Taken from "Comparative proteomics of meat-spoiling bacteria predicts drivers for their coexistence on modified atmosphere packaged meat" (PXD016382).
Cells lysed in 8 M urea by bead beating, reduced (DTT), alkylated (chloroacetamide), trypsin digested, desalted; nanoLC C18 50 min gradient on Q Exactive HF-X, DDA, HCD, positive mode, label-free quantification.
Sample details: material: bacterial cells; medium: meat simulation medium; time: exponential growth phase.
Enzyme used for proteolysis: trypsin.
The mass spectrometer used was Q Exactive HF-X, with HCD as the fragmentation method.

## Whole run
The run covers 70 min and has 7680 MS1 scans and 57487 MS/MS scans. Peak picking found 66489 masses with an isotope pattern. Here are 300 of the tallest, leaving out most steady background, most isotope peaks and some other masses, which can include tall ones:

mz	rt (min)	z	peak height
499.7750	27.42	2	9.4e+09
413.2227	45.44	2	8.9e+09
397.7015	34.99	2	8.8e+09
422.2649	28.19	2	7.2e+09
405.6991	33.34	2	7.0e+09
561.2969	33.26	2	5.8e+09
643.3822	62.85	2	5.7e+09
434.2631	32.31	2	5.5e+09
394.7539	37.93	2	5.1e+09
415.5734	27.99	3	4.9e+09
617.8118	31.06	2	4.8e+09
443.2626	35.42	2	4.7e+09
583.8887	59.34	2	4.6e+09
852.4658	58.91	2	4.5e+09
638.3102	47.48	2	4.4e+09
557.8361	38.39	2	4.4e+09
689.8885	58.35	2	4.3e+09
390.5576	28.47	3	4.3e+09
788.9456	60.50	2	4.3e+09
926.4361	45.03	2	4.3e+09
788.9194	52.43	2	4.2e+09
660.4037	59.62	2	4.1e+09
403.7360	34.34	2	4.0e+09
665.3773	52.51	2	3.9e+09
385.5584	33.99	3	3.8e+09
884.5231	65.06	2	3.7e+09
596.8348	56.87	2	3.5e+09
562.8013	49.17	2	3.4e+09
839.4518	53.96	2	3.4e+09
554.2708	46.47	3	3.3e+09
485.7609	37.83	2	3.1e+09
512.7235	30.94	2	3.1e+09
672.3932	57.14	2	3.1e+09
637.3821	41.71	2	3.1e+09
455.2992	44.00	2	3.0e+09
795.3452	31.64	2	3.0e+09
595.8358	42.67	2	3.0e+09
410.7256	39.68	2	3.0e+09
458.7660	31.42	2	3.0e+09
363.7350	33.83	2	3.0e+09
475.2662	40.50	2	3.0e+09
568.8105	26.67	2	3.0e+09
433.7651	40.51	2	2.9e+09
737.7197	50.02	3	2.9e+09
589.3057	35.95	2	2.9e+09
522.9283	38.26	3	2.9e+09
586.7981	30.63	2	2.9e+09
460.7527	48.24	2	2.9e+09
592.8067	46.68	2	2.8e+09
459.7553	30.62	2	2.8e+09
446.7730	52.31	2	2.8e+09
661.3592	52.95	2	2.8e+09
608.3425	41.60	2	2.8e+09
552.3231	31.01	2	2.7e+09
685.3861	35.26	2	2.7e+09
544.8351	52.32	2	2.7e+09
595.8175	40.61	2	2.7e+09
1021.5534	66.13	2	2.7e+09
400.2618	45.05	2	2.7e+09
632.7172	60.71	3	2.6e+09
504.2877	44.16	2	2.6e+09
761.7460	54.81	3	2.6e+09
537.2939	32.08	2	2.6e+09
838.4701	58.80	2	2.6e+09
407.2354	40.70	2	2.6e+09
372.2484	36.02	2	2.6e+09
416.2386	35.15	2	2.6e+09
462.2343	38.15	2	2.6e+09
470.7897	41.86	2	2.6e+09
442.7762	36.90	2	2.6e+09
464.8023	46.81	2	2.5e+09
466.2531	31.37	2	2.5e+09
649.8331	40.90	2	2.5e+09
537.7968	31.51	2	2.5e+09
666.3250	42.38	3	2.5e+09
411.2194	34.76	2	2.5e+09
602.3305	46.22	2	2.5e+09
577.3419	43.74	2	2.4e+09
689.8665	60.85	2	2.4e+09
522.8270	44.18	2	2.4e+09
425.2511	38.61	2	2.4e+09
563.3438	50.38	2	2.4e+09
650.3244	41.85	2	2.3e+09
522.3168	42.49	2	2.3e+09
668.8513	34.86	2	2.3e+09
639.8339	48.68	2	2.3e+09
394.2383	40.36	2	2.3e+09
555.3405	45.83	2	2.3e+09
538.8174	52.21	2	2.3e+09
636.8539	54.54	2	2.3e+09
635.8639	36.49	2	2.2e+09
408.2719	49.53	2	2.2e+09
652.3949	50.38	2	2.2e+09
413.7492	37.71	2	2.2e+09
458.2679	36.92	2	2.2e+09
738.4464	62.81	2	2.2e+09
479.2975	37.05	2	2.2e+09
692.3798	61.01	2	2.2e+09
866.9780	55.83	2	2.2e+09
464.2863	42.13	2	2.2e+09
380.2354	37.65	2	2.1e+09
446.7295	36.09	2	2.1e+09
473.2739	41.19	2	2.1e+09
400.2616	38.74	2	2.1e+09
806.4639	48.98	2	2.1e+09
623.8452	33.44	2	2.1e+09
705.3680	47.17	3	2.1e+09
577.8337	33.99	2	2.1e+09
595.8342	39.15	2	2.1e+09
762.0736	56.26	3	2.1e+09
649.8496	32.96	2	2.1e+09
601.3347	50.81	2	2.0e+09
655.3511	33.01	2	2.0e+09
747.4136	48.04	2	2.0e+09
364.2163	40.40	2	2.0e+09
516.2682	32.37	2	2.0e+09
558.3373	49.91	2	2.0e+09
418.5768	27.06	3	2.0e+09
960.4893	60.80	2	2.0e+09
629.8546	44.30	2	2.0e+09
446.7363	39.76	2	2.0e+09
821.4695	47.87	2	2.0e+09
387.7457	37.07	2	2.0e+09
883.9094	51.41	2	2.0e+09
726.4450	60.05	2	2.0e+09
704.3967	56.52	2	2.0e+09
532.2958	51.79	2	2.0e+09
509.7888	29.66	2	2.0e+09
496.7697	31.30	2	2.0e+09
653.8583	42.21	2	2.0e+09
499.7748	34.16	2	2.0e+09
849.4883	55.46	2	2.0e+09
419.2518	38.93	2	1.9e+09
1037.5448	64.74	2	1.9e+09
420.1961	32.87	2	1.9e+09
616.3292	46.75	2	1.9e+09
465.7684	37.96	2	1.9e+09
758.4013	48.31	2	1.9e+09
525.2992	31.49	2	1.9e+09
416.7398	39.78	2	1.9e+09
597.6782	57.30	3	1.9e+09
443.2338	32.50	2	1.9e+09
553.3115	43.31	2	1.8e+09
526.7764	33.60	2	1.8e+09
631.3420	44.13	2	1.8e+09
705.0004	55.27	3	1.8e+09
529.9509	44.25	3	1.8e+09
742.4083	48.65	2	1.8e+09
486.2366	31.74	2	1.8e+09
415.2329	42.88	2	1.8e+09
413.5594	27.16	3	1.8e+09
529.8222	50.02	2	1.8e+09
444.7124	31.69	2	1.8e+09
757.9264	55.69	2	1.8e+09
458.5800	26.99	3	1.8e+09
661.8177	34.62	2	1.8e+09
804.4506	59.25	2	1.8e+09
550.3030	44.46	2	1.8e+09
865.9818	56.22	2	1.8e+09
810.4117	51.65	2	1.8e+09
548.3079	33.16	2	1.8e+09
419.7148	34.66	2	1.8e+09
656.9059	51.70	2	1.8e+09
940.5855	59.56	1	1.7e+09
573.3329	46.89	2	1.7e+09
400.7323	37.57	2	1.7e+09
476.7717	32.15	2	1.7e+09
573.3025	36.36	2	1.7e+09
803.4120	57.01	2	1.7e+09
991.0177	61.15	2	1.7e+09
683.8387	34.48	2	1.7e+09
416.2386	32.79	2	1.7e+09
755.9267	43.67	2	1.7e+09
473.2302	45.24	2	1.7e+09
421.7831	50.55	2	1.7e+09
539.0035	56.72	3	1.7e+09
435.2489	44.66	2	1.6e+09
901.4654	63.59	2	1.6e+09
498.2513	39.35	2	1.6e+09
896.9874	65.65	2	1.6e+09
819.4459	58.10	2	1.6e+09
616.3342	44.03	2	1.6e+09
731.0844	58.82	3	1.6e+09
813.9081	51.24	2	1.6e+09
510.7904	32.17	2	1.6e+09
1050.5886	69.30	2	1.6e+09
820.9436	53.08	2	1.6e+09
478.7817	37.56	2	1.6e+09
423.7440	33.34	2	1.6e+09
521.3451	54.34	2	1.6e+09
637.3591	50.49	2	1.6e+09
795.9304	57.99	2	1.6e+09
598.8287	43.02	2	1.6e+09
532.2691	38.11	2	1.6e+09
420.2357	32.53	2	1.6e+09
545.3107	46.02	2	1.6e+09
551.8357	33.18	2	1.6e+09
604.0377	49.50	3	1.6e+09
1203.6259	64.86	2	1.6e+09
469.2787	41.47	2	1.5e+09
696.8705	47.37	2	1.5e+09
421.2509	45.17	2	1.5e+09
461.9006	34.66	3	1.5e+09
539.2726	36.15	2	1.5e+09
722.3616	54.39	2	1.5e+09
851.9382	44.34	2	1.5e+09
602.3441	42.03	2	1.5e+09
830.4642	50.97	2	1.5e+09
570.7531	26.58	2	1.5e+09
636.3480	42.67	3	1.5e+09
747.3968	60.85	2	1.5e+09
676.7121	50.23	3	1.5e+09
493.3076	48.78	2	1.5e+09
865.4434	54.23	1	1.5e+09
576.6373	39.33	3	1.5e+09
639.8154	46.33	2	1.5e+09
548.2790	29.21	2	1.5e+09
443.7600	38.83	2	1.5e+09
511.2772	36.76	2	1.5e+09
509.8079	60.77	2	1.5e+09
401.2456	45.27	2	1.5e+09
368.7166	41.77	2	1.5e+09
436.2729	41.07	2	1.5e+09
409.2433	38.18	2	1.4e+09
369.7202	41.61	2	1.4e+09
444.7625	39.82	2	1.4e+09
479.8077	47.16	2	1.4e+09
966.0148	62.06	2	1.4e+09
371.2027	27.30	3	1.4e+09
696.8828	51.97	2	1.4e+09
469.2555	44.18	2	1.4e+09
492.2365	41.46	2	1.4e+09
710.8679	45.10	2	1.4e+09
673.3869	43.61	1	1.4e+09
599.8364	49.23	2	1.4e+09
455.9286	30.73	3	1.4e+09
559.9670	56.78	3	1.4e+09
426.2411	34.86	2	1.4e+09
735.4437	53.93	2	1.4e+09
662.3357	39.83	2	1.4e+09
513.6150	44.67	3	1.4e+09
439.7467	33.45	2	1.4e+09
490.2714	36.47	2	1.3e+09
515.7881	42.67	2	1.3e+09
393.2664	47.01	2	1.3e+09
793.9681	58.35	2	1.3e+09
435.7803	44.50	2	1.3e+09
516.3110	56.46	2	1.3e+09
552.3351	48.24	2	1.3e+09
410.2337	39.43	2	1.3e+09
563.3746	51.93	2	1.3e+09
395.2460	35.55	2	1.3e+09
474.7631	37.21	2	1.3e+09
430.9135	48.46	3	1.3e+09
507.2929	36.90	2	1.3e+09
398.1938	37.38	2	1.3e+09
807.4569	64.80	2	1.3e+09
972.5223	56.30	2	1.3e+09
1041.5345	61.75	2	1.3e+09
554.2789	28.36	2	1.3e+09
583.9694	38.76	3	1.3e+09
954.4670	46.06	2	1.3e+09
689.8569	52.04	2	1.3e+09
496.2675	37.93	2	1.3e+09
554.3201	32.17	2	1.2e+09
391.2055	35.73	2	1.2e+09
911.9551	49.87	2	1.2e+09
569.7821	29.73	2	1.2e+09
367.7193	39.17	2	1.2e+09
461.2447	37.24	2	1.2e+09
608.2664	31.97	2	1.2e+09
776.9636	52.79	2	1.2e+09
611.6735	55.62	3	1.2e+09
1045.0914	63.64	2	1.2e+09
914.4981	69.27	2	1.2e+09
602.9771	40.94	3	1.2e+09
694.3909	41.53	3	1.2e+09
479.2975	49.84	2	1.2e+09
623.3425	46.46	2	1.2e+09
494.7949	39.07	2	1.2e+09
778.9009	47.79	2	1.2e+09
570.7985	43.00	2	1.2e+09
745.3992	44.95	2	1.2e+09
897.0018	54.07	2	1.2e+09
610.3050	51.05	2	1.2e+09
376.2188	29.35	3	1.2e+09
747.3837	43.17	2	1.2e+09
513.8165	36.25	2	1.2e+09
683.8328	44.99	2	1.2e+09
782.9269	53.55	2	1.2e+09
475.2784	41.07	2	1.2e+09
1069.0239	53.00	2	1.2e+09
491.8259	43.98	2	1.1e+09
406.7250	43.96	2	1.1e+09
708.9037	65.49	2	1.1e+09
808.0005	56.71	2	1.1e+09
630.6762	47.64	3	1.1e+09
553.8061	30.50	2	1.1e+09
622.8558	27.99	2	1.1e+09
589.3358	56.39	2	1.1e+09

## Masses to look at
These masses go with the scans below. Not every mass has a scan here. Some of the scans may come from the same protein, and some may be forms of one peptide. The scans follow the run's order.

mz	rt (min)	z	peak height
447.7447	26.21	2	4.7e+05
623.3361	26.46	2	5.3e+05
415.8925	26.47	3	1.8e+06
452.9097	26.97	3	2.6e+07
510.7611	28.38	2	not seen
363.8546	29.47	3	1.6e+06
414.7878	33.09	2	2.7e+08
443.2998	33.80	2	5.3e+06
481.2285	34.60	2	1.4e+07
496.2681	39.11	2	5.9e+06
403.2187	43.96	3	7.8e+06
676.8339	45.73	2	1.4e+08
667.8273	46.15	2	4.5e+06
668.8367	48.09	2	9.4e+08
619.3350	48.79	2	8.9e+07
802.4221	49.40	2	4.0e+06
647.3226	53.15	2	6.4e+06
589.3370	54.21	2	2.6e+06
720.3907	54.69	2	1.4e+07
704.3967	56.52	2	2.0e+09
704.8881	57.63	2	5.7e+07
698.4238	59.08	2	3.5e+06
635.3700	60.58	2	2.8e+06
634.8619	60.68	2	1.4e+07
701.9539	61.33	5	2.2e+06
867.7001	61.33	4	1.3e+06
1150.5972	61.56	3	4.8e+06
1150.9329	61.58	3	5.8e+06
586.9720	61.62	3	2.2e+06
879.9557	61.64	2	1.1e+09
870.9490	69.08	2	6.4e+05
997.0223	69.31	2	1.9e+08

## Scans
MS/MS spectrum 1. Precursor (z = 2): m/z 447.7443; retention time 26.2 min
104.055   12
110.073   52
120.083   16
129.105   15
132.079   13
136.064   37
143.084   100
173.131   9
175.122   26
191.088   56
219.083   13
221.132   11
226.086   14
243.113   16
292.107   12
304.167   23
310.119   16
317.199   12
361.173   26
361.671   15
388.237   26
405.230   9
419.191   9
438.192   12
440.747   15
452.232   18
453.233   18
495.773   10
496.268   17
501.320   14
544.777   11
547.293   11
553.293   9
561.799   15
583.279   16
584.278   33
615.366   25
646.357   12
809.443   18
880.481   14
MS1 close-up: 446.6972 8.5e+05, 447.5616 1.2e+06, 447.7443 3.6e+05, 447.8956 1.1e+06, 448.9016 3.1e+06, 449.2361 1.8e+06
Peak assignments:
175.122  y(1) +R
304.167  y(2) +E
419.191  y(3) +D
547.293  y(4) +K
646.357  y(5) +V
221.132  a(2)
120.083  immonium F
Putative peptide: FTVKDER
Estimated confidence: high, 90%

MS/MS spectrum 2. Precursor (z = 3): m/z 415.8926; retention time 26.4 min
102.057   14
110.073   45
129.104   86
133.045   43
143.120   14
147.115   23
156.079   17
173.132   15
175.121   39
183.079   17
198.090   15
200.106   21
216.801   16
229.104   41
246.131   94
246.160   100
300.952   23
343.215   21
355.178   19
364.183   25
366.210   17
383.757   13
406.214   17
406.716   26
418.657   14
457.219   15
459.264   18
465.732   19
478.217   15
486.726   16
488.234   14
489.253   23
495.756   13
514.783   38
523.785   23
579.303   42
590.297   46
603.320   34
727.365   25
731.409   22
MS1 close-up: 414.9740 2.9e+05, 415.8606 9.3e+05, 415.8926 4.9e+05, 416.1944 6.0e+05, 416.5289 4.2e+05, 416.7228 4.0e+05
Peak assignments:
175.121  y(1) +R
603.320  y(5)
731.409  y(6) +K
366.210  y(6)^2+
459.264  y(8)^2+ +SV
523.785  y(9)^2+ +E
200.106  b(2) +AQ
514.783  y(9)-H2O^2+
579.303  y(10)-NH3^2+
183.079  b(2)-NH3
102.057  immonium E
Putative peptide: AQESVKDEAIR
Estimated confidence: very high, 99%

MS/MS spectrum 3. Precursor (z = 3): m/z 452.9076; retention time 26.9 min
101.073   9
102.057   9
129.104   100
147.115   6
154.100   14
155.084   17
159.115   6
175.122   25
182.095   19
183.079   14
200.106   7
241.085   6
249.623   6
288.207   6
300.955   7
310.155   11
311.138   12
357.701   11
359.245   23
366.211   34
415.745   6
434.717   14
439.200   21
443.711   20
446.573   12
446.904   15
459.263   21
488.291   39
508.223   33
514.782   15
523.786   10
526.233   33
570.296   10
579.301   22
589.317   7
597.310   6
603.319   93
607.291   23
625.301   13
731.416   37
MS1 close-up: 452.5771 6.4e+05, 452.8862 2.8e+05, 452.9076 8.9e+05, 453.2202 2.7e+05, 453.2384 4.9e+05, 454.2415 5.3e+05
Compared with scan 2, this peptide measures about 111.04 Da heavier. The peaks in common include scan 2's y(1), y(5), y(6), y(6)^2+, y(8)^2+ and y(9)^2+.
Peak assignments:
175.122  y(1) +R
288.207  y(2) +I
359.245  y(3) +A
488.291  y(4) +E
603.319  y(5) +D
731.416  y(6) +K
366.211  y(6)^2+
415.745  y(7)^2+ +V
459.263  y(8)^2+ +S
523.786  y(9)^2+ +E
183.079  b(2) +[Gln->pyro-Glu]-QA
311.138  b(3) +Q
357.701  y(6)-NH3^2+
514.782  y(9)-H2O^2+
579.301  y(10)-NH3^2+
155.084  a(2)
446.904  p-H2O^3+
200.106  AQ internal
101.073  immonium Q
102.057  immonium E
Putative peptide: [Gln->pyro-Glu]-QAQESVKDEAIR
Estimated confidence: high, 90%

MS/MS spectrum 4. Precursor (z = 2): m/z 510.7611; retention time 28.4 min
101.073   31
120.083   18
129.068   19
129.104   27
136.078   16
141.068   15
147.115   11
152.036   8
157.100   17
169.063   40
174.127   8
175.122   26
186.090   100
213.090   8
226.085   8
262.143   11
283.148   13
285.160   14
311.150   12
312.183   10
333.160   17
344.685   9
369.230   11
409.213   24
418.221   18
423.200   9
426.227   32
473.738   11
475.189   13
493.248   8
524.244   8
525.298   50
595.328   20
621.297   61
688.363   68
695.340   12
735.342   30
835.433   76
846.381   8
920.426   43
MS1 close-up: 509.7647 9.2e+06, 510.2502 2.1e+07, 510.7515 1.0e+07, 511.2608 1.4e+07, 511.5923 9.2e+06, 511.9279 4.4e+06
Peak assignments:
175.122  y(1) +R
312.183  y(2) +H
426.227  y(3) +N
525.298  y(4) +V
688.363  y(5) +Y
344.685  y(5)^2+
835.433  y(6) +F
418.221  y(6)^2+
186.090  b(2) +GQ
333.160  b(3) +F
473.738  y(7)-NH3^2+
169.063  b(2)-NH3
101.073  immonium Q
120.083  immonium F
136.078  immonium Y
Putative peptide: GQFYVNHR
Estimated confidence: very high, 99%

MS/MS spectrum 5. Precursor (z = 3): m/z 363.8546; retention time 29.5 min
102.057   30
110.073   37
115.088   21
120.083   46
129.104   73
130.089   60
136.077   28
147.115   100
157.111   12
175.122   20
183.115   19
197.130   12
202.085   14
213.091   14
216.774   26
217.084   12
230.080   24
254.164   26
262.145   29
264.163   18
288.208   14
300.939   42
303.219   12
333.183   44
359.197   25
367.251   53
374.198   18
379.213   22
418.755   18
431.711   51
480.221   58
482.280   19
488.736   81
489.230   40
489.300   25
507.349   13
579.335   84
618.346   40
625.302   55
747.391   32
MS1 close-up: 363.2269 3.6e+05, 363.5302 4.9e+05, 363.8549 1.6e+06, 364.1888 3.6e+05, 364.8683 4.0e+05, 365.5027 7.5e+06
Peak assignments:
147.115  y(1) +K
303.219  y(2) +R
489.300  y(3) +W
618.346  y(4) +E
747.391  y(5) +E
374.198  y(5)^2+
431.711  y(6)^2+ +D
488.736  y(7)^2+ +N
129.104  y(1)-H2O
130.089  y(1)-NH3
480.221  y(7)-NH3^2+
102.057  immonium E
Putative peptide: LNDEEWRK
Estimated confidence: very high, 99%

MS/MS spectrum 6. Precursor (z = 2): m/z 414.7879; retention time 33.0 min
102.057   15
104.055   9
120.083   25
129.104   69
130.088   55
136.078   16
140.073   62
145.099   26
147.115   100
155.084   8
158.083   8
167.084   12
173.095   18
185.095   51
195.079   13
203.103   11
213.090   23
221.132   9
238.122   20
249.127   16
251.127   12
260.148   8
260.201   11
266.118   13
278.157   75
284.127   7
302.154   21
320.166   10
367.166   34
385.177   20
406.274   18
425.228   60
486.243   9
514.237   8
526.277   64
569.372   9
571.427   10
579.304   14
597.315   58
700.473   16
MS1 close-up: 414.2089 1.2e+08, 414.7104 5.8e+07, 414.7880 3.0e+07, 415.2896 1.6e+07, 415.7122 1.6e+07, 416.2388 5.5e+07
Peak assignments:
147.115  y(1) +K
260.201  y(2) +L
571.427  y(5) +VVL
700.473  y(6) +E
569.372  b(5)
129.104  y(1)-H2O
130.088  y(1)-NH3
406.274  p-NH3^2+
102.057  immonium E
Putative peptide: KEVVLLK
Estimated confidence: very high, 98%

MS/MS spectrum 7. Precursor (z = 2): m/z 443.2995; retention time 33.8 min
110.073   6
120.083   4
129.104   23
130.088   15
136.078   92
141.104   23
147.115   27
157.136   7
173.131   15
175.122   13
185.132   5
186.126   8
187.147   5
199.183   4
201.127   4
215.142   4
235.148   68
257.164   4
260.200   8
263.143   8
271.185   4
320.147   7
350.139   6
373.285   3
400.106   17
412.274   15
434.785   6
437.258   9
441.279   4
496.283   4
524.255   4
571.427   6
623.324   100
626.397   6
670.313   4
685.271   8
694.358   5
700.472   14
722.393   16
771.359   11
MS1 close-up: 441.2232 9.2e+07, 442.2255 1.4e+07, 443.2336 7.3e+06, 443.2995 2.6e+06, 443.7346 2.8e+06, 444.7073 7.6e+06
Compared with scan 6, this peptide measures about 57.02 Da heavier. Recurring here: scan 6's y(1), y(2), y(5) and y(6). Moved by the same mass: that scan's b(5) to 626.397.
Peak assignments:
147.115  y(1) +K
260.200  y(2) +L
373.285  y(3) +L
571.427  y(5) +VV
700.472  y(6) +E
186.126  b(1) +[Carbamidomethyl]-K
626.397  b(5)
129.104  y(1)-H2O
130.088  y(1)-NH3
496.283  b(4)-NH3
434.785  p-NH3^2+
Putative peptide: [Carbamidomethyl]-KEVVLLK
Estimated confidence: high, 90%

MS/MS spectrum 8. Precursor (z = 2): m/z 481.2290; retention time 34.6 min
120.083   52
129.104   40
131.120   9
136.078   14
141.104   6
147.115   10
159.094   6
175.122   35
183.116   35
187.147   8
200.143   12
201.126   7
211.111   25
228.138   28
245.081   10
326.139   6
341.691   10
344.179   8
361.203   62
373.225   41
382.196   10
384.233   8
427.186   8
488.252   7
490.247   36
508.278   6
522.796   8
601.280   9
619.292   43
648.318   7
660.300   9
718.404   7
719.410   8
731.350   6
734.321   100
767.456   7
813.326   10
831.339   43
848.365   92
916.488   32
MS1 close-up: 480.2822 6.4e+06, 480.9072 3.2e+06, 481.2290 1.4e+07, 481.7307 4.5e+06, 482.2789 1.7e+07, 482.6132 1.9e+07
Relative to scan 5, the neutral mass is about 128.10 Da lighter. Shifted by that mass: that scan's y(2) to 175.122 (y(1) here), y(3) to 361.203 (y(2) here), y(4) to 490.247 (y(3) here), y(5) to 619.292 (y(4) here).
Peak assignments:
175.122  y(1) +R
361.203  y(2) +W
490.247  y(3) +E
619.292  y(4) +E
734.321  y(5) +D
848.365  y(6) +N
228.138  b(2) +LN
344.179  y(2)-NH3
601.280  y(4)-H2O
831.339  y(6)-NH3
211.111  b(2)-NH3
326.139  b(3)-NH3
200.143  a(2)
245.081  DE internal
159.094  immonium W
Putative peptide: LNDEEWR
Estimated confidence: very high, 99%

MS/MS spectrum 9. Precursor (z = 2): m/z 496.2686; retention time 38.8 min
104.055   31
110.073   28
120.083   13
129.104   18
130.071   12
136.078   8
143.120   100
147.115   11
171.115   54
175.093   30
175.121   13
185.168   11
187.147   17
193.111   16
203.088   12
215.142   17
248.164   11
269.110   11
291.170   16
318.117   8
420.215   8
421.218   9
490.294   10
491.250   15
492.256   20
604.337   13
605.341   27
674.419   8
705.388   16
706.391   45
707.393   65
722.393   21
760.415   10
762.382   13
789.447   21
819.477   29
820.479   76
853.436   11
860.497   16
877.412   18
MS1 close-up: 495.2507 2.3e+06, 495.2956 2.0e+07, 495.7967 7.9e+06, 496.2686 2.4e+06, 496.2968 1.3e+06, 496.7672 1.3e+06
Peak assignments:
147.115  y(1) +K
248.164  y(2) +T
490.294  y(4) +IE
674.419  y(6) +AI
789.447  y(7) +D
203.088  b(2) +MA
318.117  b(3) +D
129.104  y(1)-H2O
175.093  a(2)
104.055  immonium M
Putative peptide: MADAIIETK
Estimated confidence: very high, 99%
Likely co-fragmented peptide: AVITLAEGSK (2+), giving b(2) 171.115, y(3) 291.170, y(4) 420.215, y(5) 491.250, y(6) 604.337, y(7) 705.388

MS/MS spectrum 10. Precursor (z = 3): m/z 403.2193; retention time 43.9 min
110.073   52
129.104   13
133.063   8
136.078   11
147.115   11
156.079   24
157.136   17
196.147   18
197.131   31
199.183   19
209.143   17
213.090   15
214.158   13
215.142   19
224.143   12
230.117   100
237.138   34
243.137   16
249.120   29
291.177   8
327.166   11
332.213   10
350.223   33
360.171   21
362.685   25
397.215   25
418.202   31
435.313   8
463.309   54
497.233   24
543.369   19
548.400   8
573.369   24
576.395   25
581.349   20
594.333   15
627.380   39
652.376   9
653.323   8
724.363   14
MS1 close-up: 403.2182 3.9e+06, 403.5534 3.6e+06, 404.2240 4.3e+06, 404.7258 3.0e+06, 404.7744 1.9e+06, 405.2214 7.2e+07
Peak assignments:
156.079  y(1) +H
360.171  y(3) +FG
497.233  y(4) +H
249.120  y(4)^2+
653.323  y(6) +GV
327.166  y(6)^2+
724.363  y(7) +A
362.685  y(7)^2+
418.202  y(8)-H2O^2+
224.143  b(2)-H2O
594.333  b(6)-H2O
214.158  a(2)
397.215  p-H2O^3+
110.073  immonium H
Putative peptide: QLLEAGVHFGH
Estimated confidence: very high, 99%

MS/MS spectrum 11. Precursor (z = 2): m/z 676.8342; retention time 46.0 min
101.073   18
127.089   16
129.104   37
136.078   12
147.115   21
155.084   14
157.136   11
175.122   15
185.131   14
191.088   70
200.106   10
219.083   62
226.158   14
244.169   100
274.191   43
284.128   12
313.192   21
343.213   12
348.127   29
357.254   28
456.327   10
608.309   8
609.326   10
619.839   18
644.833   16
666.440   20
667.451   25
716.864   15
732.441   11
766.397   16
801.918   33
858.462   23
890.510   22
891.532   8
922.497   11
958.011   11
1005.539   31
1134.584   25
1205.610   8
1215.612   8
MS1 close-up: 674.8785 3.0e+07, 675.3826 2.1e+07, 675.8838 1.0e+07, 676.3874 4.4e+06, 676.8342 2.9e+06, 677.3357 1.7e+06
Peak assignments:
147.115  y(1) +K
244.169  y(2) +P
357.254  y(3) +L
456.327  y(4) +V
732.441  y(6) +FE
890.510  y(8) +GT
1005.539  y(9) +D
1134.584  y(10) +E
219.083  b(2) +M[Oxidation]A
348.127  b(3) +E
129.104  y(1)-H2O
226.158  y(2)-H2O
155.084  b(2)-CH4SO
284.128  b(3)-CH4SO
191.088  a(2)
644.833  p-CH4SO^2+
Putative peptide: M[Oxidation]AEDGTFEVLPK
Estimated confidence: very high, 99%

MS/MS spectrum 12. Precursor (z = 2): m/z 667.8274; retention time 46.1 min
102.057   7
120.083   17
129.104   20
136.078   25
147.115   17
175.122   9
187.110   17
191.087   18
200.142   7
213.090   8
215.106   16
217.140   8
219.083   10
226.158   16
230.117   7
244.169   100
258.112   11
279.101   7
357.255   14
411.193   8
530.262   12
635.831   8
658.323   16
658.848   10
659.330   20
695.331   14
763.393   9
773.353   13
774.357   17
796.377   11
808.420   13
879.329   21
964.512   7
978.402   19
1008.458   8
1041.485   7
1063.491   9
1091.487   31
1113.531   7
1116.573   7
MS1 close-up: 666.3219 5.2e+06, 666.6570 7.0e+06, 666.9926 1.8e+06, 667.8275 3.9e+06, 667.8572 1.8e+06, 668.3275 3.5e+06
Peak assignments:
147.115  y(1) +K
244.169  y(2) +P
357.255  y(3) +L
1116.573  y(10)
219.083  b(2) +M[Oxidation]A
879.329  b(8)
978.402  b(9) +V
1091.487  b(10) +L
129.104  y(1)-H2O
226.158  y(2)-H2O
191.087  a(2)
1063.491  a(10)
635.831  p-CH4SO^2+
102.057  immonium E
120.083  immonium F
Putative peptide: M[Oxidation]AED[Dehydrated]GTFEVLPK
Estimated confidence: very low, 15%
Other candidates: M[Oxidation]AEDGT[Dehydrated]FEVLPK [very low, 10%]; M[Oxidation]AEDGTFE[Dehydrated]VLPK [very low, 5%]; M[Oxidation]AE[Dehydrated]DGTFEVLPK [very low, 5%]; anything else [moderate, 65%]

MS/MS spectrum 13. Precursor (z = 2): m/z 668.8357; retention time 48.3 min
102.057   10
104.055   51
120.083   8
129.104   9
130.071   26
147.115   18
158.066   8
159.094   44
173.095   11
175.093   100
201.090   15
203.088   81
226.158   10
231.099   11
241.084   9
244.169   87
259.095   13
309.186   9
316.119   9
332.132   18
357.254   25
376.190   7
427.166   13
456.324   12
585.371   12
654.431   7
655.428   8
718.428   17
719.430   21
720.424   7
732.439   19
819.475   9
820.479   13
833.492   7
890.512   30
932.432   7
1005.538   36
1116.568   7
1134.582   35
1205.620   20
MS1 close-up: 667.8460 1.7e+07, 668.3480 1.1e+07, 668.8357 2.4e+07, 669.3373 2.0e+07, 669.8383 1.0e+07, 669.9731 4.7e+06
Compared with scan 11, this peptide measures about 16.00 Da lighter. Shared peaks include that scan's y(1), y(2), y(3), y(4), y(6), y(8), y(9) and y(10). Shifted by that mass: scan 11's b(2) to 203.088, b(3) to 332.132.
Peak assignments:
147.115  y(1) +K
244.169  y(2) +P
357.254  y(3) +L
456.324  y(4) +V
585.371  y(5) +E
732.439  y(6) +F
833.492  y(7) +T
890.512  y(8) +G
1005.538  y(9) +D
1134.582  y(10) +E
1205.620  y(11) +A
203.088  b(2) +MA
332.132  b(3) +E
129.104  y(1)-H2O
226.158  y(2)-H2O
1116.568  y(10)-H2O
175.093  a(2)
173.095  AE-CO internal
201.090  AE internal
316.119  AED internal
376.190  FEV internal
102.057  immonium E
104.055  immonium M
120.083  immonium F
Putative peptide: MAEDGTFEVLPK
Estimated confidence: very high, 99%

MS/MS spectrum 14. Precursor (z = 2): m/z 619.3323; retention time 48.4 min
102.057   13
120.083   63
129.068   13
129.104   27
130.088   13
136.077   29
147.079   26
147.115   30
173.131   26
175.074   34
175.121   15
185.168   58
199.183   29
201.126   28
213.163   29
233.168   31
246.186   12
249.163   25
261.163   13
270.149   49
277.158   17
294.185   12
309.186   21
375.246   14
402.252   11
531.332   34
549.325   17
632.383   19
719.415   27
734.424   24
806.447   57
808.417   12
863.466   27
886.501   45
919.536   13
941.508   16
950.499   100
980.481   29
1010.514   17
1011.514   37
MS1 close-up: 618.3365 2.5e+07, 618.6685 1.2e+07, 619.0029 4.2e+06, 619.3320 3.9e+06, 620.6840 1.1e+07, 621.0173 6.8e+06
Peak assignments:
147.115  y(1) +K
246.186  y(2) +V
734.424  y(6)
863.466  y(7) +E
950.499  y(8) +S
175.074  b(2) +SS
129.104  y(1)-H2O
130.088  y(1)-NH3
886.501  y(8)-CH4SO
270.149  b(3)-H2O
147.079  a(2)
102.057  immonium E
Putative peptide: SSISEDLM[Oxidation]IVK
Estimated confidence: very high, 99%

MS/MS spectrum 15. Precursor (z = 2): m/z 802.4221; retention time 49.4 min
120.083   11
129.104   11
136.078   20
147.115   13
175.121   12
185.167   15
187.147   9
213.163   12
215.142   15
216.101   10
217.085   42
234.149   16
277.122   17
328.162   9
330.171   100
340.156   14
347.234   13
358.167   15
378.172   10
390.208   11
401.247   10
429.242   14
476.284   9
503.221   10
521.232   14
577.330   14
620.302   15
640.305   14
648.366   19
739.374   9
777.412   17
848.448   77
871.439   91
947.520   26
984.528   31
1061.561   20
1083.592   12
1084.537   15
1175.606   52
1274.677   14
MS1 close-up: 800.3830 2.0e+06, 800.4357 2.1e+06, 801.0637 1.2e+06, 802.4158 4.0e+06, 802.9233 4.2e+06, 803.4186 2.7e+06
Peak assignments:
175.121  y(1) +R
871.439  y(8)
984.528  y(9) +I
1083.592  y(10) +V
358.167  b(3) +EID
521.232  b(4) +Y
620.302  b(5) +V
340.156  b(3)-H2O
503.221  b(4)-H2O
215.142  a(2)
330.171  a(3)
185.167  VI-CO internal
213.163  VI internal
378.172  DYV internal
136.078  immonium Y
Putative peptide: EIDYVIPANDDAIR
Estimated confidence: moderate, 80%
Other candidates: anything else [very low, 20%]

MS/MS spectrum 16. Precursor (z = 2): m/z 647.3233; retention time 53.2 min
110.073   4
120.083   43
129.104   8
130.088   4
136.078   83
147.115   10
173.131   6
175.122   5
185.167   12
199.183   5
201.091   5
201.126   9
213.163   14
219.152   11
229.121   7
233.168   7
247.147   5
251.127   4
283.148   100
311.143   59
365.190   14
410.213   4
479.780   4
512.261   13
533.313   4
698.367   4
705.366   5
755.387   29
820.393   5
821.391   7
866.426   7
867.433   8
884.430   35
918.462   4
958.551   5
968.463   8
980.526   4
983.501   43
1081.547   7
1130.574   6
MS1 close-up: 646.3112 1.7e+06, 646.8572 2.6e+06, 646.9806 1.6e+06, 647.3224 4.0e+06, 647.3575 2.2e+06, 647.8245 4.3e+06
Peak assignments:
147.115  y(1) +K
365.190  y(3) +SM
512.261  y(4) +F
698.367  y(6) +SV
755.387  y(7) +G
884.430  y(8) +E
983.501  y(9) +V
1130.574  y(10) +F
311.143  b(2) +YF
410.213  b(3) +V
129.104  y(1)-H2O
130.088  y(1)-NH3
866.426  y(8)-H2O
283.148  a(2)
201.126  VE-CO internal
219.152  FV-CO internal
229.121  VE internal
247.147  FV internal
120.083  immonium F
136.078  immonium Y
867.433  y(8)-H2O isotope
Putative peptide: YFVEGSVFSMK
Estimated confidence: very high, 99%

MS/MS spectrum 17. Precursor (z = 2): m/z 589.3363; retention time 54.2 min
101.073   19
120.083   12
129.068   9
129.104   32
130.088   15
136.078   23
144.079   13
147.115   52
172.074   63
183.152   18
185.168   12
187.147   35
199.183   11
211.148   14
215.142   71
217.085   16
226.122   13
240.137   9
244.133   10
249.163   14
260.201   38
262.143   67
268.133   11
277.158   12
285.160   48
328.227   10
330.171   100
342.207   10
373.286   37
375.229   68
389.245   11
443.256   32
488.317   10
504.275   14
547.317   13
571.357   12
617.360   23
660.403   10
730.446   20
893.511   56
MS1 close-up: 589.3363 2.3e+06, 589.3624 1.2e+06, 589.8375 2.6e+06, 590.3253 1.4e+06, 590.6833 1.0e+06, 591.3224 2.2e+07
Peak assignments:
147.115  y(1) +K
389.245  y(3) +LQ[Deamidated]
504.275  y(4) +D
617.360  y(5) +I
730.446  y(6) +I
893.511  y(7) +Y
172.074  b(2) +NG
285.160  b(3) +I
129.104  y(1)-H2O
130.088  y(1)-NH3
268.133  b(3)-NH3
144.079  a(2)
342.207  IID internal
136.078  immonium Y
Putative peptide: NGIYIIDLQ[Deamidated]K
Estimated confidence: very high, 98%

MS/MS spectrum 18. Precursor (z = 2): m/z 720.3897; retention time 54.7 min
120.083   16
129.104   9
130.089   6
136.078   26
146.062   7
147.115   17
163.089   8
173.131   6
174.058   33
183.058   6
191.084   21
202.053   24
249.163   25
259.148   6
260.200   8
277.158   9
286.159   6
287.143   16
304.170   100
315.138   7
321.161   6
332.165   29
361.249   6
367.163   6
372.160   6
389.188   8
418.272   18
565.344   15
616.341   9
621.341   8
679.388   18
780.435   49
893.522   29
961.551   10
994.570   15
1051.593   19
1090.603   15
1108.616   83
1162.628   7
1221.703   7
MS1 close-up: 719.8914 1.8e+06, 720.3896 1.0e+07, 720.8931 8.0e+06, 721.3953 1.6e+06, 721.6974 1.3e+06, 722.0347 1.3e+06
Peak assignments:
147.115  y(1) +K
260.200  y(2) +I
361.249  y(3) +T
418.272  y(4) +G
565.344  y(5) +F
679.388  y(6) +N
780.435  y(7) +T
893.522  y(8) +L
994.570  y(9) +T
1051.593  y(10) +G
1108.616  y(11) +G
1221.703  y(12) +L
332.165  b(2) +W[Dioxidation]L
389.188  b(3) +G
129.104  y(1)-H2O
130.089  y(1)-NH3
1090.603  y(11)-H2O
191.084  a(1)
304.170  a(2)
120.083  immonium F
Putative peptide: W[Dioxidation]LGGTLTNFGTIK
Estimated confidence: high, 90%

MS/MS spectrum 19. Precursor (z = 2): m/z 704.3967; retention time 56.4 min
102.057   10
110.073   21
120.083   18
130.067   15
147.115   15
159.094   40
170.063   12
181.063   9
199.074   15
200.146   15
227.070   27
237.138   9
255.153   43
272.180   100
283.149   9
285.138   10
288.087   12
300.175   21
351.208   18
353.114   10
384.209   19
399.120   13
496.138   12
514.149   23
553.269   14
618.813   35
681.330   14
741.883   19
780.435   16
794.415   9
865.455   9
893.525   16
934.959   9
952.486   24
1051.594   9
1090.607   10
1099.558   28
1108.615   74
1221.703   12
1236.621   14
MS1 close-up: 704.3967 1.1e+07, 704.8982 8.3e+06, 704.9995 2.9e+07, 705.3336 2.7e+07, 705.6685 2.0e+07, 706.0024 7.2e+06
Against scan 18, the neutral mass is about 31.99 Da lighter. Recurring here: scan 18's y(1), y(7), y(8), y(10), y(11) and y(12). Shifted by that mass: that scan's b(2) to 300.175.
Peak assignments:
147.115  y(1) +K
780.435  y(7)
893.525  y(8) +L
1051.594  y(10) +GT
1108.615  y(11) +G
1221.703  y(12) +L
300.175  b(2) +WL
1090.607  y(11)-H2O
272.180  a(2)
120.083  immonium F
159.094  immonium W
Putative peptide: WLGGTLTNFGTIK
Estimated confidence: very high, 99%
Likely co-fragmented peptide: EDGDDVFVHFSAIQSDGFK (3+), giving y(3) 351.208, y(5) 553.269, y(6) 681.330, y(7) 794.415, y(8) 865.455, y(9) 952.486, y(10) 1099.558, y(11) 1236.621

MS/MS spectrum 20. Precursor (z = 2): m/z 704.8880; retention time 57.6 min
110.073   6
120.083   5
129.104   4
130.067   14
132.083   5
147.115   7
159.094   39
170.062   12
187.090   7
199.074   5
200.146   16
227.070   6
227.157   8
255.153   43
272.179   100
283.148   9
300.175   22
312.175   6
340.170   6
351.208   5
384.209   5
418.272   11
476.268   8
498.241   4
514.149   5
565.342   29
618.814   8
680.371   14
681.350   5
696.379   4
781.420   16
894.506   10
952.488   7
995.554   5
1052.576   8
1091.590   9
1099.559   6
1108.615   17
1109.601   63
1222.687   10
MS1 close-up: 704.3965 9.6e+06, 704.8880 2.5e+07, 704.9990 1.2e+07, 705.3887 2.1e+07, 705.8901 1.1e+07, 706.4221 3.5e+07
Against scan 19, this peptide measures about 0.98 Da heavier. Recurring here: that scan's b(2) and y(1). Moved by the same mass: scan 19's y(7) to 781.420, y(8) to 894.506, y(10) to 1052.576, y(11) to 1109.601, y(12) to 1222.687.
Peak assignments:
147.115  y(1) +K
418.272  y(4) +GTI
565.342  y(5) +F
680.371  y(6) +N[Deamidated]
781.420  y(7) +T
894.506  y(8) +L
995.554  y(9) +T
1052.576  y(10) +G
1109.601  y(11) +G
1222.687  y(12) +L
300.175  b(2) +WL
129.104  y(1)-H2O
1091.590  y(11)-H2O
272.179  a(2)
696.379  p-NH3^2+
120.083  immonium F
159.094  immonium W
Putative peptide: WLGGTLTN[Deamidated]FGTIK
Estimated confidence: very high, 99%

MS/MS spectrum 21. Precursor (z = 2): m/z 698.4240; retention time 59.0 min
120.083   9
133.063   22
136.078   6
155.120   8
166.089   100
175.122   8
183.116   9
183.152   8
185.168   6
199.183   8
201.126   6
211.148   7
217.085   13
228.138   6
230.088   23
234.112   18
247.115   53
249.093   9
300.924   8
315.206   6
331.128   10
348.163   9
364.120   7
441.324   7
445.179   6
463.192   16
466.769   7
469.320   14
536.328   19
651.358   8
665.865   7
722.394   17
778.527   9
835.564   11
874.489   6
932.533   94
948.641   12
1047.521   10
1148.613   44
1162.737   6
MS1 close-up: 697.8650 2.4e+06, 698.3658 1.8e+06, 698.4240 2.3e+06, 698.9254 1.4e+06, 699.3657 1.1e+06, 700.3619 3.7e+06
Peak assignments:
133.063  y(1) +N
234.112  y(2) +T
469.320  b(4)
778.527  b(7) +PIV
948.641  b(9) +GI
1162.737  b(11) +VD
217.085  y(2)-NH3
331.128  y(3)-H2O
441.324  a(4)
Putative peptide: KLNIPIVGIVDTN
Estimated confidence: high, 90%

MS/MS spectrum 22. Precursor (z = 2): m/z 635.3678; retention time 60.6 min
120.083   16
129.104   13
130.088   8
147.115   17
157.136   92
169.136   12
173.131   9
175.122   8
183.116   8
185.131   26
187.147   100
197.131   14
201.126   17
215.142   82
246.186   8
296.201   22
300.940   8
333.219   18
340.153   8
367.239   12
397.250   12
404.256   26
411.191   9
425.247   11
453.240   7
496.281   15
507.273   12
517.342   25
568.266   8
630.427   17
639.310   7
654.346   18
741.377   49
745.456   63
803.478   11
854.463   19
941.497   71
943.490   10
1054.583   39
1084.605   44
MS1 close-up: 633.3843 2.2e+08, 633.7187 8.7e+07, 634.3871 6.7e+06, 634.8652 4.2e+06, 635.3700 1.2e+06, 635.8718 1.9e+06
Peak assignments:
175.122  y(1) +R
507.273  y(4) +FAN
654.346  y(5) +F
741.377  y(6) +S
854.463  y(7) +L
941.497  y(8) +S
1054.583  y(9) +I
215.142  b(2) +TL
197.131  b(2)-H2O
397.250  b(4)-H2O
187.147  a(2)
173.131  IS-CO internal
183.116  IS-H2O internal
201.126  IS internal
120.083  immonium F
Putative peptide: TLISLSFFANR with an M+1 precursor
Estimated confidence: very high, 99%

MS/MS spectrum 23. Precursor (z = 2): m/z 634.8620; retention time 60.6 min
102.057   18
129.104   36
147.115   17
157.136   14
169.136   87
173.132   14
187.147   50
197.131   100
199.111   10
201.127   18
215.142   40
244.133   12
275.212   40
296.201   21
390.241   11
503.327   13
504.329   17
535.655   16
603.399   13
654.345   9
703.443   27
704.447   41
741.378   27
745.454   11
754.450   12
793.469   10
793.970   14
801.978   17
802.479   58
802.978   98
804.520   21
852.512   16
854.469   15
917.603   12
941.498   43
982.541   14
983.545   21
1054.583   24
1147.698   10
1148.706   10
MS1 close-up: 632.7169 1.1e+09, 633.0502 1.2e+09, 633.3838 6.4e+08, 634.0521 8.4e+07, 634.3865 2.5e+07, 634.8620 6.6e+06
Peak assignments:
654.345  y(5)
741.378  y(6) +S
854.469  y(7) +L
941.498  y(8) +S
1054.583  y(9) +I
215.142  b(2) +TL
197.131  b(2)-H2O
187.147  a(2)
Putative peptide: TLISLSFFANR
Estimated confidence: very high, 99%

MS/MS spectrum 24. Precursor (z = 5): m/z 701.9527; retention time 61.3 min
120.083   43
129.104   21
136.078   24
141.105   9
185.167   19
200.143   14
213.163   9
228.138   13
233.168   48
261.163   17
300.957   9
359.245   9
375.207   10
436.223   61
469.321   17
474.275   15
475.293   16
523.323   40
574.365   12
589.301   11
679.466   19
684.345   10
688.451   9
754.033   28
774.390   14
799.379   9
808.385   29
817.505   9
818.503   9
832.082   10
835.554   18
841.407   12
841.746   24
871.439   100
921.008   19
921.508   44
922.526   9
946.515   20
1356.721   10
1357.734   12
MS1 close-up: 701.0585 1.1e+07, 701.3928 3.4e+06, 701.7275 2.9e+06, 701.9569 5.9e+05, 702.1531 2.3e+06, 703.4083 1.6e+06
Peak assignments:
359.245  y(3) +AIR
474.275  y(4) +D
589.301  y(5) +D
774.390  y(7) +AN
871.439  y(8) +P
436.223  y(8)^2+
469.321  b(4)
679.466  b(6) +PI
835.554  b(8) +VG
136.078  immonium Y
Putative peptide: KLNIPIVGIVDTNC[Carbamidomethyl]DPDEIDYVIPANDDAIR, carrying a calcium ion in place of two protons (+37.947 Da) at an undetermined site
Estimated confidence: low, 40%
Other candidates: anything else [low, 60%]

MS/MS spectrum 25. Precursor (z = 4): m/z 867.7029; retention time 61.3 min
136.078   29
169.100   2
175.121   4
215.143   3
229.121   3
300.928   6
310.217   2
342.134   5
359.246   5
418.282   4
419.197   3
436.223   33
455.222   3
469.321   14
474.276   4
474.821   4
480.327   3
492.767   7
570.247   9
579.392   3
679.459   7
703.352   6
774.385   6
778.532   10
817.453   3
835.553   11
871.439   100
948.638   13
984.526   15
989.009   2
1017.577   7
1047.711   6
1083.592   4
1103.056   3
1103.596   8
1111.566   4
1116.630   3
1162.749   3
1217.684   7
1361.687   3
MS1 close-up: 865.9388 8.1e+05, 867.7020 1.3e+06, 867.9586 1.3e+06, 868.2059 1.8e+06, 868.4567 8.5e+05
Compared with scan 21, this peptide measures about 2071.95 Da heavier. Shared peaks include scan 21's b(4), b(7) and b(9).
Peak assignments:
175.121  y(1) +R
359.246  y(3) +AI
474.276  y(4) +D
703.352  y(6) +ND
774.385  y(7) +A
871.439  y(8) +P
436.223  y(8)^2+
984.526  y(9) +I
492.767  y(9)^2+
1083.592  y(10) +V
1361.687  y(12) +DY
469.321  b(4)
679.459  b(6) +PI
778.532  b(7) +V
835.553  b(8) +G
418.282  b(8)^2+
948.638  b(9) +I
474.821  b(9)^2+
1047.711  b(10) +V
1111.566  b(20)^2+
989.009  b(18)-NH3^2+
1103.056  b(20)-NH3^2+
169.100  PA internal
229.121  ID internal
310.217  PIV internal
342.134  PDE internal
455.222  PDEI internal
480.327  PIVGI internal
570.247  PDEID internal
579.392  PIVGIV internal
136.078  immonium Y
Putative peptide: KLNIPIVGIVDTNC[Carbamidomethyl]DPDEIDYVIPANDDAIR
Estimated confidence: very high, 99%

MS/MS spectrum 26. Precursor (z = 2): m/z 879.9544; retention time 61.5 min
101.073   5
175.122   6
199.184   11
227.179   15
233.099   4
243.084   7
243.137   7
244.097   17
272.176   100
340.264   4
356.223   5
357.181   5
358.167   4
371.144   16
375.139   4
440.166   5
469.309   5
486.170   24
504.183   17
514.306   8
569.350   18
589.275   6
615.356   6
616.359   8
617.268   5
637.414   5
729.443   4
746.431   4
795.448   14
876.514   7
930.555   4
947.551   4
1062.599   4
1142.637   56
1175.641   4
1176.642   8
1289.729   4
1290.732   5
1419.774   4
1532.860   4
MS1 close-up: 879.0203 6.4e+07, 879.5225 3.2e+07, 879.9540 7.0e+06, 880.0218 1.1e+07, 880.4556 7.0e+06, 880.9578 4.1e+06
Peak assignments:
175.122  y(1) +R
272.176  y(2) +P
746.431  y(6)
930.555  y(8) +AL
1142.637  y(10) +PD
504.183  b(4)
617.268  b(5) +I
243.084  b(2)-H2O
371.144  b(3)-H2O
486.170  b(4)-H2O
233.099  a(2)
589.275  a(5)
244.097  QD internal
357.181  QDI internal
375.139  MQD internal
101.073  immonium Q
Putative peptide: EMQDIPDALFIVDPR
Estimated confidence: high, 90%

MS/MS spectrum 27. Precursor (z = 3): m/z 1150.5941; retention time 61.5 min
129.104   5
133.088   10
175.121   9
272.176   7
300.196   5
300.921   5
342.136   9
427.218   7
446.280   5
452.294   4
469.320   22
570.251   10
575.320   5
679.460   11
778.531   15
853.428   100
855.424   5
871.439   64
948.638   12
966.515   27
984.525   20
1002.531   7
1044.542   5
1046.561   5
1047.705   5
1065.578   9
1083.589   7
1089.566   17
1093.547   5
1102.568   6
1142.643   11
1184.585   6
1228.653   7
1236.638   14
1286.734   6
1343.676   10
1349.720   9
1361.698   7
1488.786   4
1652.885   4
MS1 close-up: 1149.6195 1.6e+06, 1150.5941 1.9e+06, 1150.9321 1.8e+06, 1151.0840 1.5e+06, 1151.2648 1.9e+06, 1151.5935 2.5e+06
Peak assignments:
175.121  y(1) +R
853.428  y(8)
427.218  y(8)^2+
966.515  y(9) +I
1065.578  y(10) +V
1228.653  y(11) +Y
1343.676  y(12) +D
469.320  b(4)
679.460  b(6) +PI
778.531  b(7) +V
948.638  b(9) +GI
1047.705  b(10) +V
1652.885  b(15)
452.294  b(4)-NH3
1102.568  b(20)-H2O^2+
1184.585  b(21)-NH3^2+
342.136  PDE internal
570.251  PDEID internal
Putative peptide: KLNIPIVGIVDTNC[Carbamidomethyl]DPDEIDYVIPANDD[Dehydrated]AIR
Estimated confidence: very low, 15%
Other candidates: KLNIPIVGIVDTNC[Carbamidomethyl]DPDEIDYVIPAND[Dehydrated]DAIR [very low, 15%]; anything else [moderate, 70%]

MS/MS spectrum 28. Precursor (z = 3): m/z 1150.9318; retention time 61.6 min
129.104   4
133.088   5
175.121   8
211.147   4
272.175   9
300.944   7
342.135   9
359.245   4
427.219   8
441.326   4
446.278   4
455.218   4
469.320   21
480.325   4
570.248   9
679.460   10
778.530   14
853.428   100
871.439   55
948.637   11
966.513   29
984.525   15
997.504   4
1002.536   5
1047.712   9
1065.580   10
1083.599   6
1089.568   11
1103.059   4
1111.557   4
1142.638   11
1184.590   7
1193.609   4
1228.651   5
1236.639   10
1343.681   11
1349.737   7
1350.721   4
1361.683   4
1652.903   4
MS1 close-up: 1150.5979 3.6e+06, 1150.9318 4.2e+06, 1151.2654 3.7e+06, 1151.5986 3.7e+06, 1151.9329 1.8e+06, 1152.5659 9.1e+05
Peak assignments: none made
Putative peptide: no confident match

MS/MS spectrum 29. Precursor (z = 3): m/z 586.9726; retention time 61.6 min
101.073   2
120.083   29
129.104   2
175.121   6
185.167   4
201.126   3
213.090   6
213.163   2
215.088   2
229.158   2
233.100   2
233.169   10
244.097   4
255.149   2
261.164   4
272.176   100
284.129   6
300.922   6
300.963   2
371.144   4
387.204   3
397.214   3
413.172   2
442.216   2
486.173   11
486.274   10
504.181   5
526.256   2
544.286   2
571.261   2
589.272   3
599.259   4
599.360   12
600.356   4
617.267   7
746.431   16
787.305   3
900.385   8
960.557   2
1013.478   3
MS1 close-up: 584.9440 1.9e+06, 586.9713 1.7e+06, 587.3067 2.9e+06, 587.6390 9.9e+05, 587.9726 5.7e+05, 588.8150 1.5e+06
The same neutral mass as scan 26, in a different charge state and at about the same time. The peaks in common include that scan's b(4), b(5), y(1), y(2) and y(6).
Peak assignments:
175.121  y(1) +R
272.176  y(2) +P
387.204  y(3) +D
486.274  y(4) +V
599.360  y(5) +I
746.431  y(6) +F
504.181  b(4)
617.267  b(5) +I
900.385  b(8) +PDA
1013.478  b(9) +L
255.149  y(2)-NH3
371.144  b(3)-H2O
486.173  b(4)-H2O
599.259  b(5)-H2O
233.100  a(2)
589.272  a(5)
185.167  IV-CO internal
213.090  PD internal
213.163  IV internal
233.169  LF-CO internal
244.097  QD internal
261.164  LF internal
284.129  PDA internal
397.214  IPDA internal
544.286  PDALF internal
101.073  immonium Q
120.083  immonium F
Putative peptide: EMQDIPDALFIVDPR
Estimated confidence: very high, 99%

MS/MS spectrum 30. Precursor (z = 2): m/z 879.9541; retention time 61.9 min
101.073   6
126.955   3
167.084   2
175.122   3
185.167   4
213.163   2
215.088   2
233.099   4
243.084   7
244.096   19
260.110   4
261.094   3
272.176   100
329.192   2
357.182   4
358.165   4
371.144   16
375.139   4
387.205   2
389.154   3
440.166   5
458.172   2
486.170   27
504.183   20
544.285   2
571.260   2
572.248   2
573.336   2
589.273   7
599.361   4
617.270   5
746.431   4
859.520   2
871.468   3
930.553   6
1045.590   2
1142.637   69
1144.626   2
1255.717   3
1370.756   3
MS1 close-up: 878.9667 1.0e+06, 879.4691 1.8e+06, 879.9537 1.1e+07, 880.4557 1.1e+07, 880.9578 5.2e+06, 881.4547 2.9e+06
Same precursor as scan 26 and at about the same time. Recurring here: scan 26's b(4), b(5), y(1), y(2), y(6), y(8) and y(10).
Peak assignments:
175.122  y(1) +R
272.176  y(2) +P
387.205  y(3) +D
599.361  y(5) +IV
746.431  y(6) +F
859.520  y(7) +L
930.553  y(8) +A
1045.590  y(9) +D
1142.637  y(10) +P
1255.717  y(11) +I
1370.756  y(12) +D
261.094  b(2) +EM
389.154  b(3) +Q
504.183  b(4) +D
617.270  b(5) +I
243.084  b(2)-H2O
371.144  b(3)-H2O
486.170  b(4)-H2O
233.099  a(2)
589.273  a(5)
185.167  IV-CO internal
213.163  IV internal
244.096  QD internal
260.110  MQ internal
357.182  QDI internal
375.139  MQD internal
544.285  PDALF internal
101.073  immonium Q
Putative peptide: EMQDIPDALFIVDPR
Estimated confidence: very high, 99%

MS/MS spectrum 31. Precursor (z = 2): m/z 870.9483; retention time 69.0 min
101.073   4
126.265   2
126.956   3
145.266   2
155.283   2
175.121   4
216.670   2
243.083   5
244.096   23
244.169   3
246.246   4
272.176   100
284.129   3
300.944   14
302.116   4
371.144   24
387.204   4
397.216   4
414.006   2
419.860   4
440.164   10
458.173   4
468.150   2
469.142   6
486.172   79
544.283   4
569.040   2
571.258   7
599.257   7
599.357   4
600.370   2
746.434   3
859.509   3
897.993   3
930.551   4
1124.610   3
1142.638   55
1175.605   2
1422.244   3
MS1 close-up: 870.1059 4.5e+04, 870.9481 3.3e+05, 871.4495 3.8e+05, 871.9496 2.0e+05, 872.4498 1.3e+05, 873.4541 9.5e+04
Compared with scan 30, the neutral mass is about 18.01 Da lighter. Recurring here: scan 30's y(1), y(2), y(3), y(5), y(6), y(7), y(8) and y(10). Shifted by that mass: scan 30's b(2) to 243.083, b(3) to 371.144, b(4) to 486.172, b(5) to 599.257.
Peak assignments:
175.121  y(1) +R
272.176  y(2) +P
387.204  y(3) +D
599.357  y(5) +IV
746.434  y(6) +F
859.509  y(7) +L
930.551  y(8) +A
1142.638  y(10) +PD
243.083  b(2) +[Glu->pyro-Glu]-EM
371.144  b(3) +Q
486.172  b(4) +D
599.257  b(5) +I
469.142  b(4)-NH3
458.173  a(4)
571.258  a(5)
244.096  QD internal
284.129  PDA internal
397.216  IPDA internal
544.283  PDALF internal
101.073  immonium Q
Putative peptide: [Glu->pyro-Glu]-EMQDIPDALFIVDPR
Estimated confidence: moderate, 75%
Other candidates: anything else [very low, 25%]

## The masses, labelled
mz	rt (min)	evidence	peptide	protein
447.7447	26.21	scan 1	FTVKDER	LURP-one-related family protein (A0A2X0QYX1)
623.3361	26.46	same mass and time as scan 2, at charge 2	AQESVKDEAIR	rpsB
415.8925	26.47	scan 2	AQESVKDEAIR	rpsB
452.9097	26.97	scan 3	[Gln->pyro-Glu]-QAQESVKDEAIR	rpsB
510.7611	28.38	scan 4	GQFYVNHR	rpsB
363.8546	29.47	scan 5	LNDEEWRK	dnaC
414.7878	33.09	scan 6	KEVVLLK	rpsB
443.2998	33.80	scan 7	[Carbamidomethyl]-KEVVLLK	rpsB
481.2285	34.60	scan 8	LNDEEWR	dnaC
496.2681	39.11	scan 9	MADAIIETK	rpsB
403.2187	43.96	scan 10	QLLEAGVHFGH	rpsB
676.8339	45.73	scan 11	M[Oxidation]AEDGTFEVLPK	rpsB
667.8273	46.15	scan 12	M[Oxidation]AED[Dehydrated]GTFEVLPK (only a guess)	rpsB, if the peptide is right
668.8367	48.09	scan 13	MAEDGTFEVLPK	rpsB
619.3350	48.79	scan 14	SSISEDLM[Oxidation]IVK	purR
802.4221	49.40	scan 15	EIDYVIPANDDAIR (uncertain)	rpsB, if the peptide is right
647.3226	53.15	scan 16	YFVEGSVFSMK	LURP-one-related family protein (A0A2X0QYX1)
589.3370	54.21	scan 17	NGIYIIDLQ[Deamidated]K	rpsB
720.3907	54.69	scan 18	W[Dioxidation]LGGTLTNFGTIK	rpsB
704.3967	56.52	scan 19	WLGGTLTNFGTIK	rpsB
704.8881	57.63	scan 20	WLGGTLTN[Deamidated]FGTIK	rpsB
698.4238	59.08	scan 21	KLNIPIVGIVDTN	rpsB
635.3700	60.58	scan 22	TLISLSFFANR with an M+1 precursor	purR
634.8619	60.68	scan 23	TLISLSFFANR	purR
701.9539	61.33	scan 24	KLNIPIVGIVDTNC[Carbamidomethyl]DPDEIDYVIPANDDAIR with a calcium ion in place of two protons (+37.947 Da) (unlocalised) (only a guess)	rpsB, if the peptide is right
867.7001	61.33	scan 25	KLNIPIVGIVDTNC[Carbamidomethyl]DPDEIDYVIPANDDAIR	rpsB
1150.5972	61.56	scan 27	KLNIPIVGIVDTNC[Carbamidomethyl]DPDEIDYVIPANDD[Dehydrated]AIR (only a guess)	rpsB, if the peptide is right
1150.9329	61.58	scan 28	unknown	-
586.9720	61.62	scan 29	EMQDIPDALFIVDPR	rpsB
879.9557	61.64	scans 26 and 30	EMQDIPDALFIVDPR	rpsB
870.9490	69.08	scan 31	[Glu->pyro-Glu]-EMQDIPDALFIVDPR (uncertain)	rpsB, if the peptide is right
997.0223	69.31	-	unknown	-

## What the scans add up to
- Scans 1 and 16: 2 peptides of LURP-one-related family protein (BTBSAS_50106, A0A2X0QYX1). These scans cover residues 24-30 and 35-45 of its 172 residues.
- Scans 2, 3, 4, 6, 7, 9, 10, 11, 13, 17, 18, 19, 20, 21, 25, 26, 29 and 30: 12 peptides of Small ribosomal subunit protein uS2 (rpsB, A0A1D2K665). These scans cover residues 8-18, 36-45, 75-86, 88-108, 120-138, 153-167, 178-208 and 217-225 of its 243 residues. Scans 12, 15, 24, 27 and 31 may belong here too.
- Scans 5 and 8: 2 peptides of Replicative DNA helicase (dnaC, A0A1D2LGJ3). These scans cover residues 266-273 of its 454 residues.
- Scans 14, 22 and 23: 2 peptides of Pur operon repressor (purR, A0A1D2KF66). These scans cover residues 22-32 and 38-48 of its 277 residues.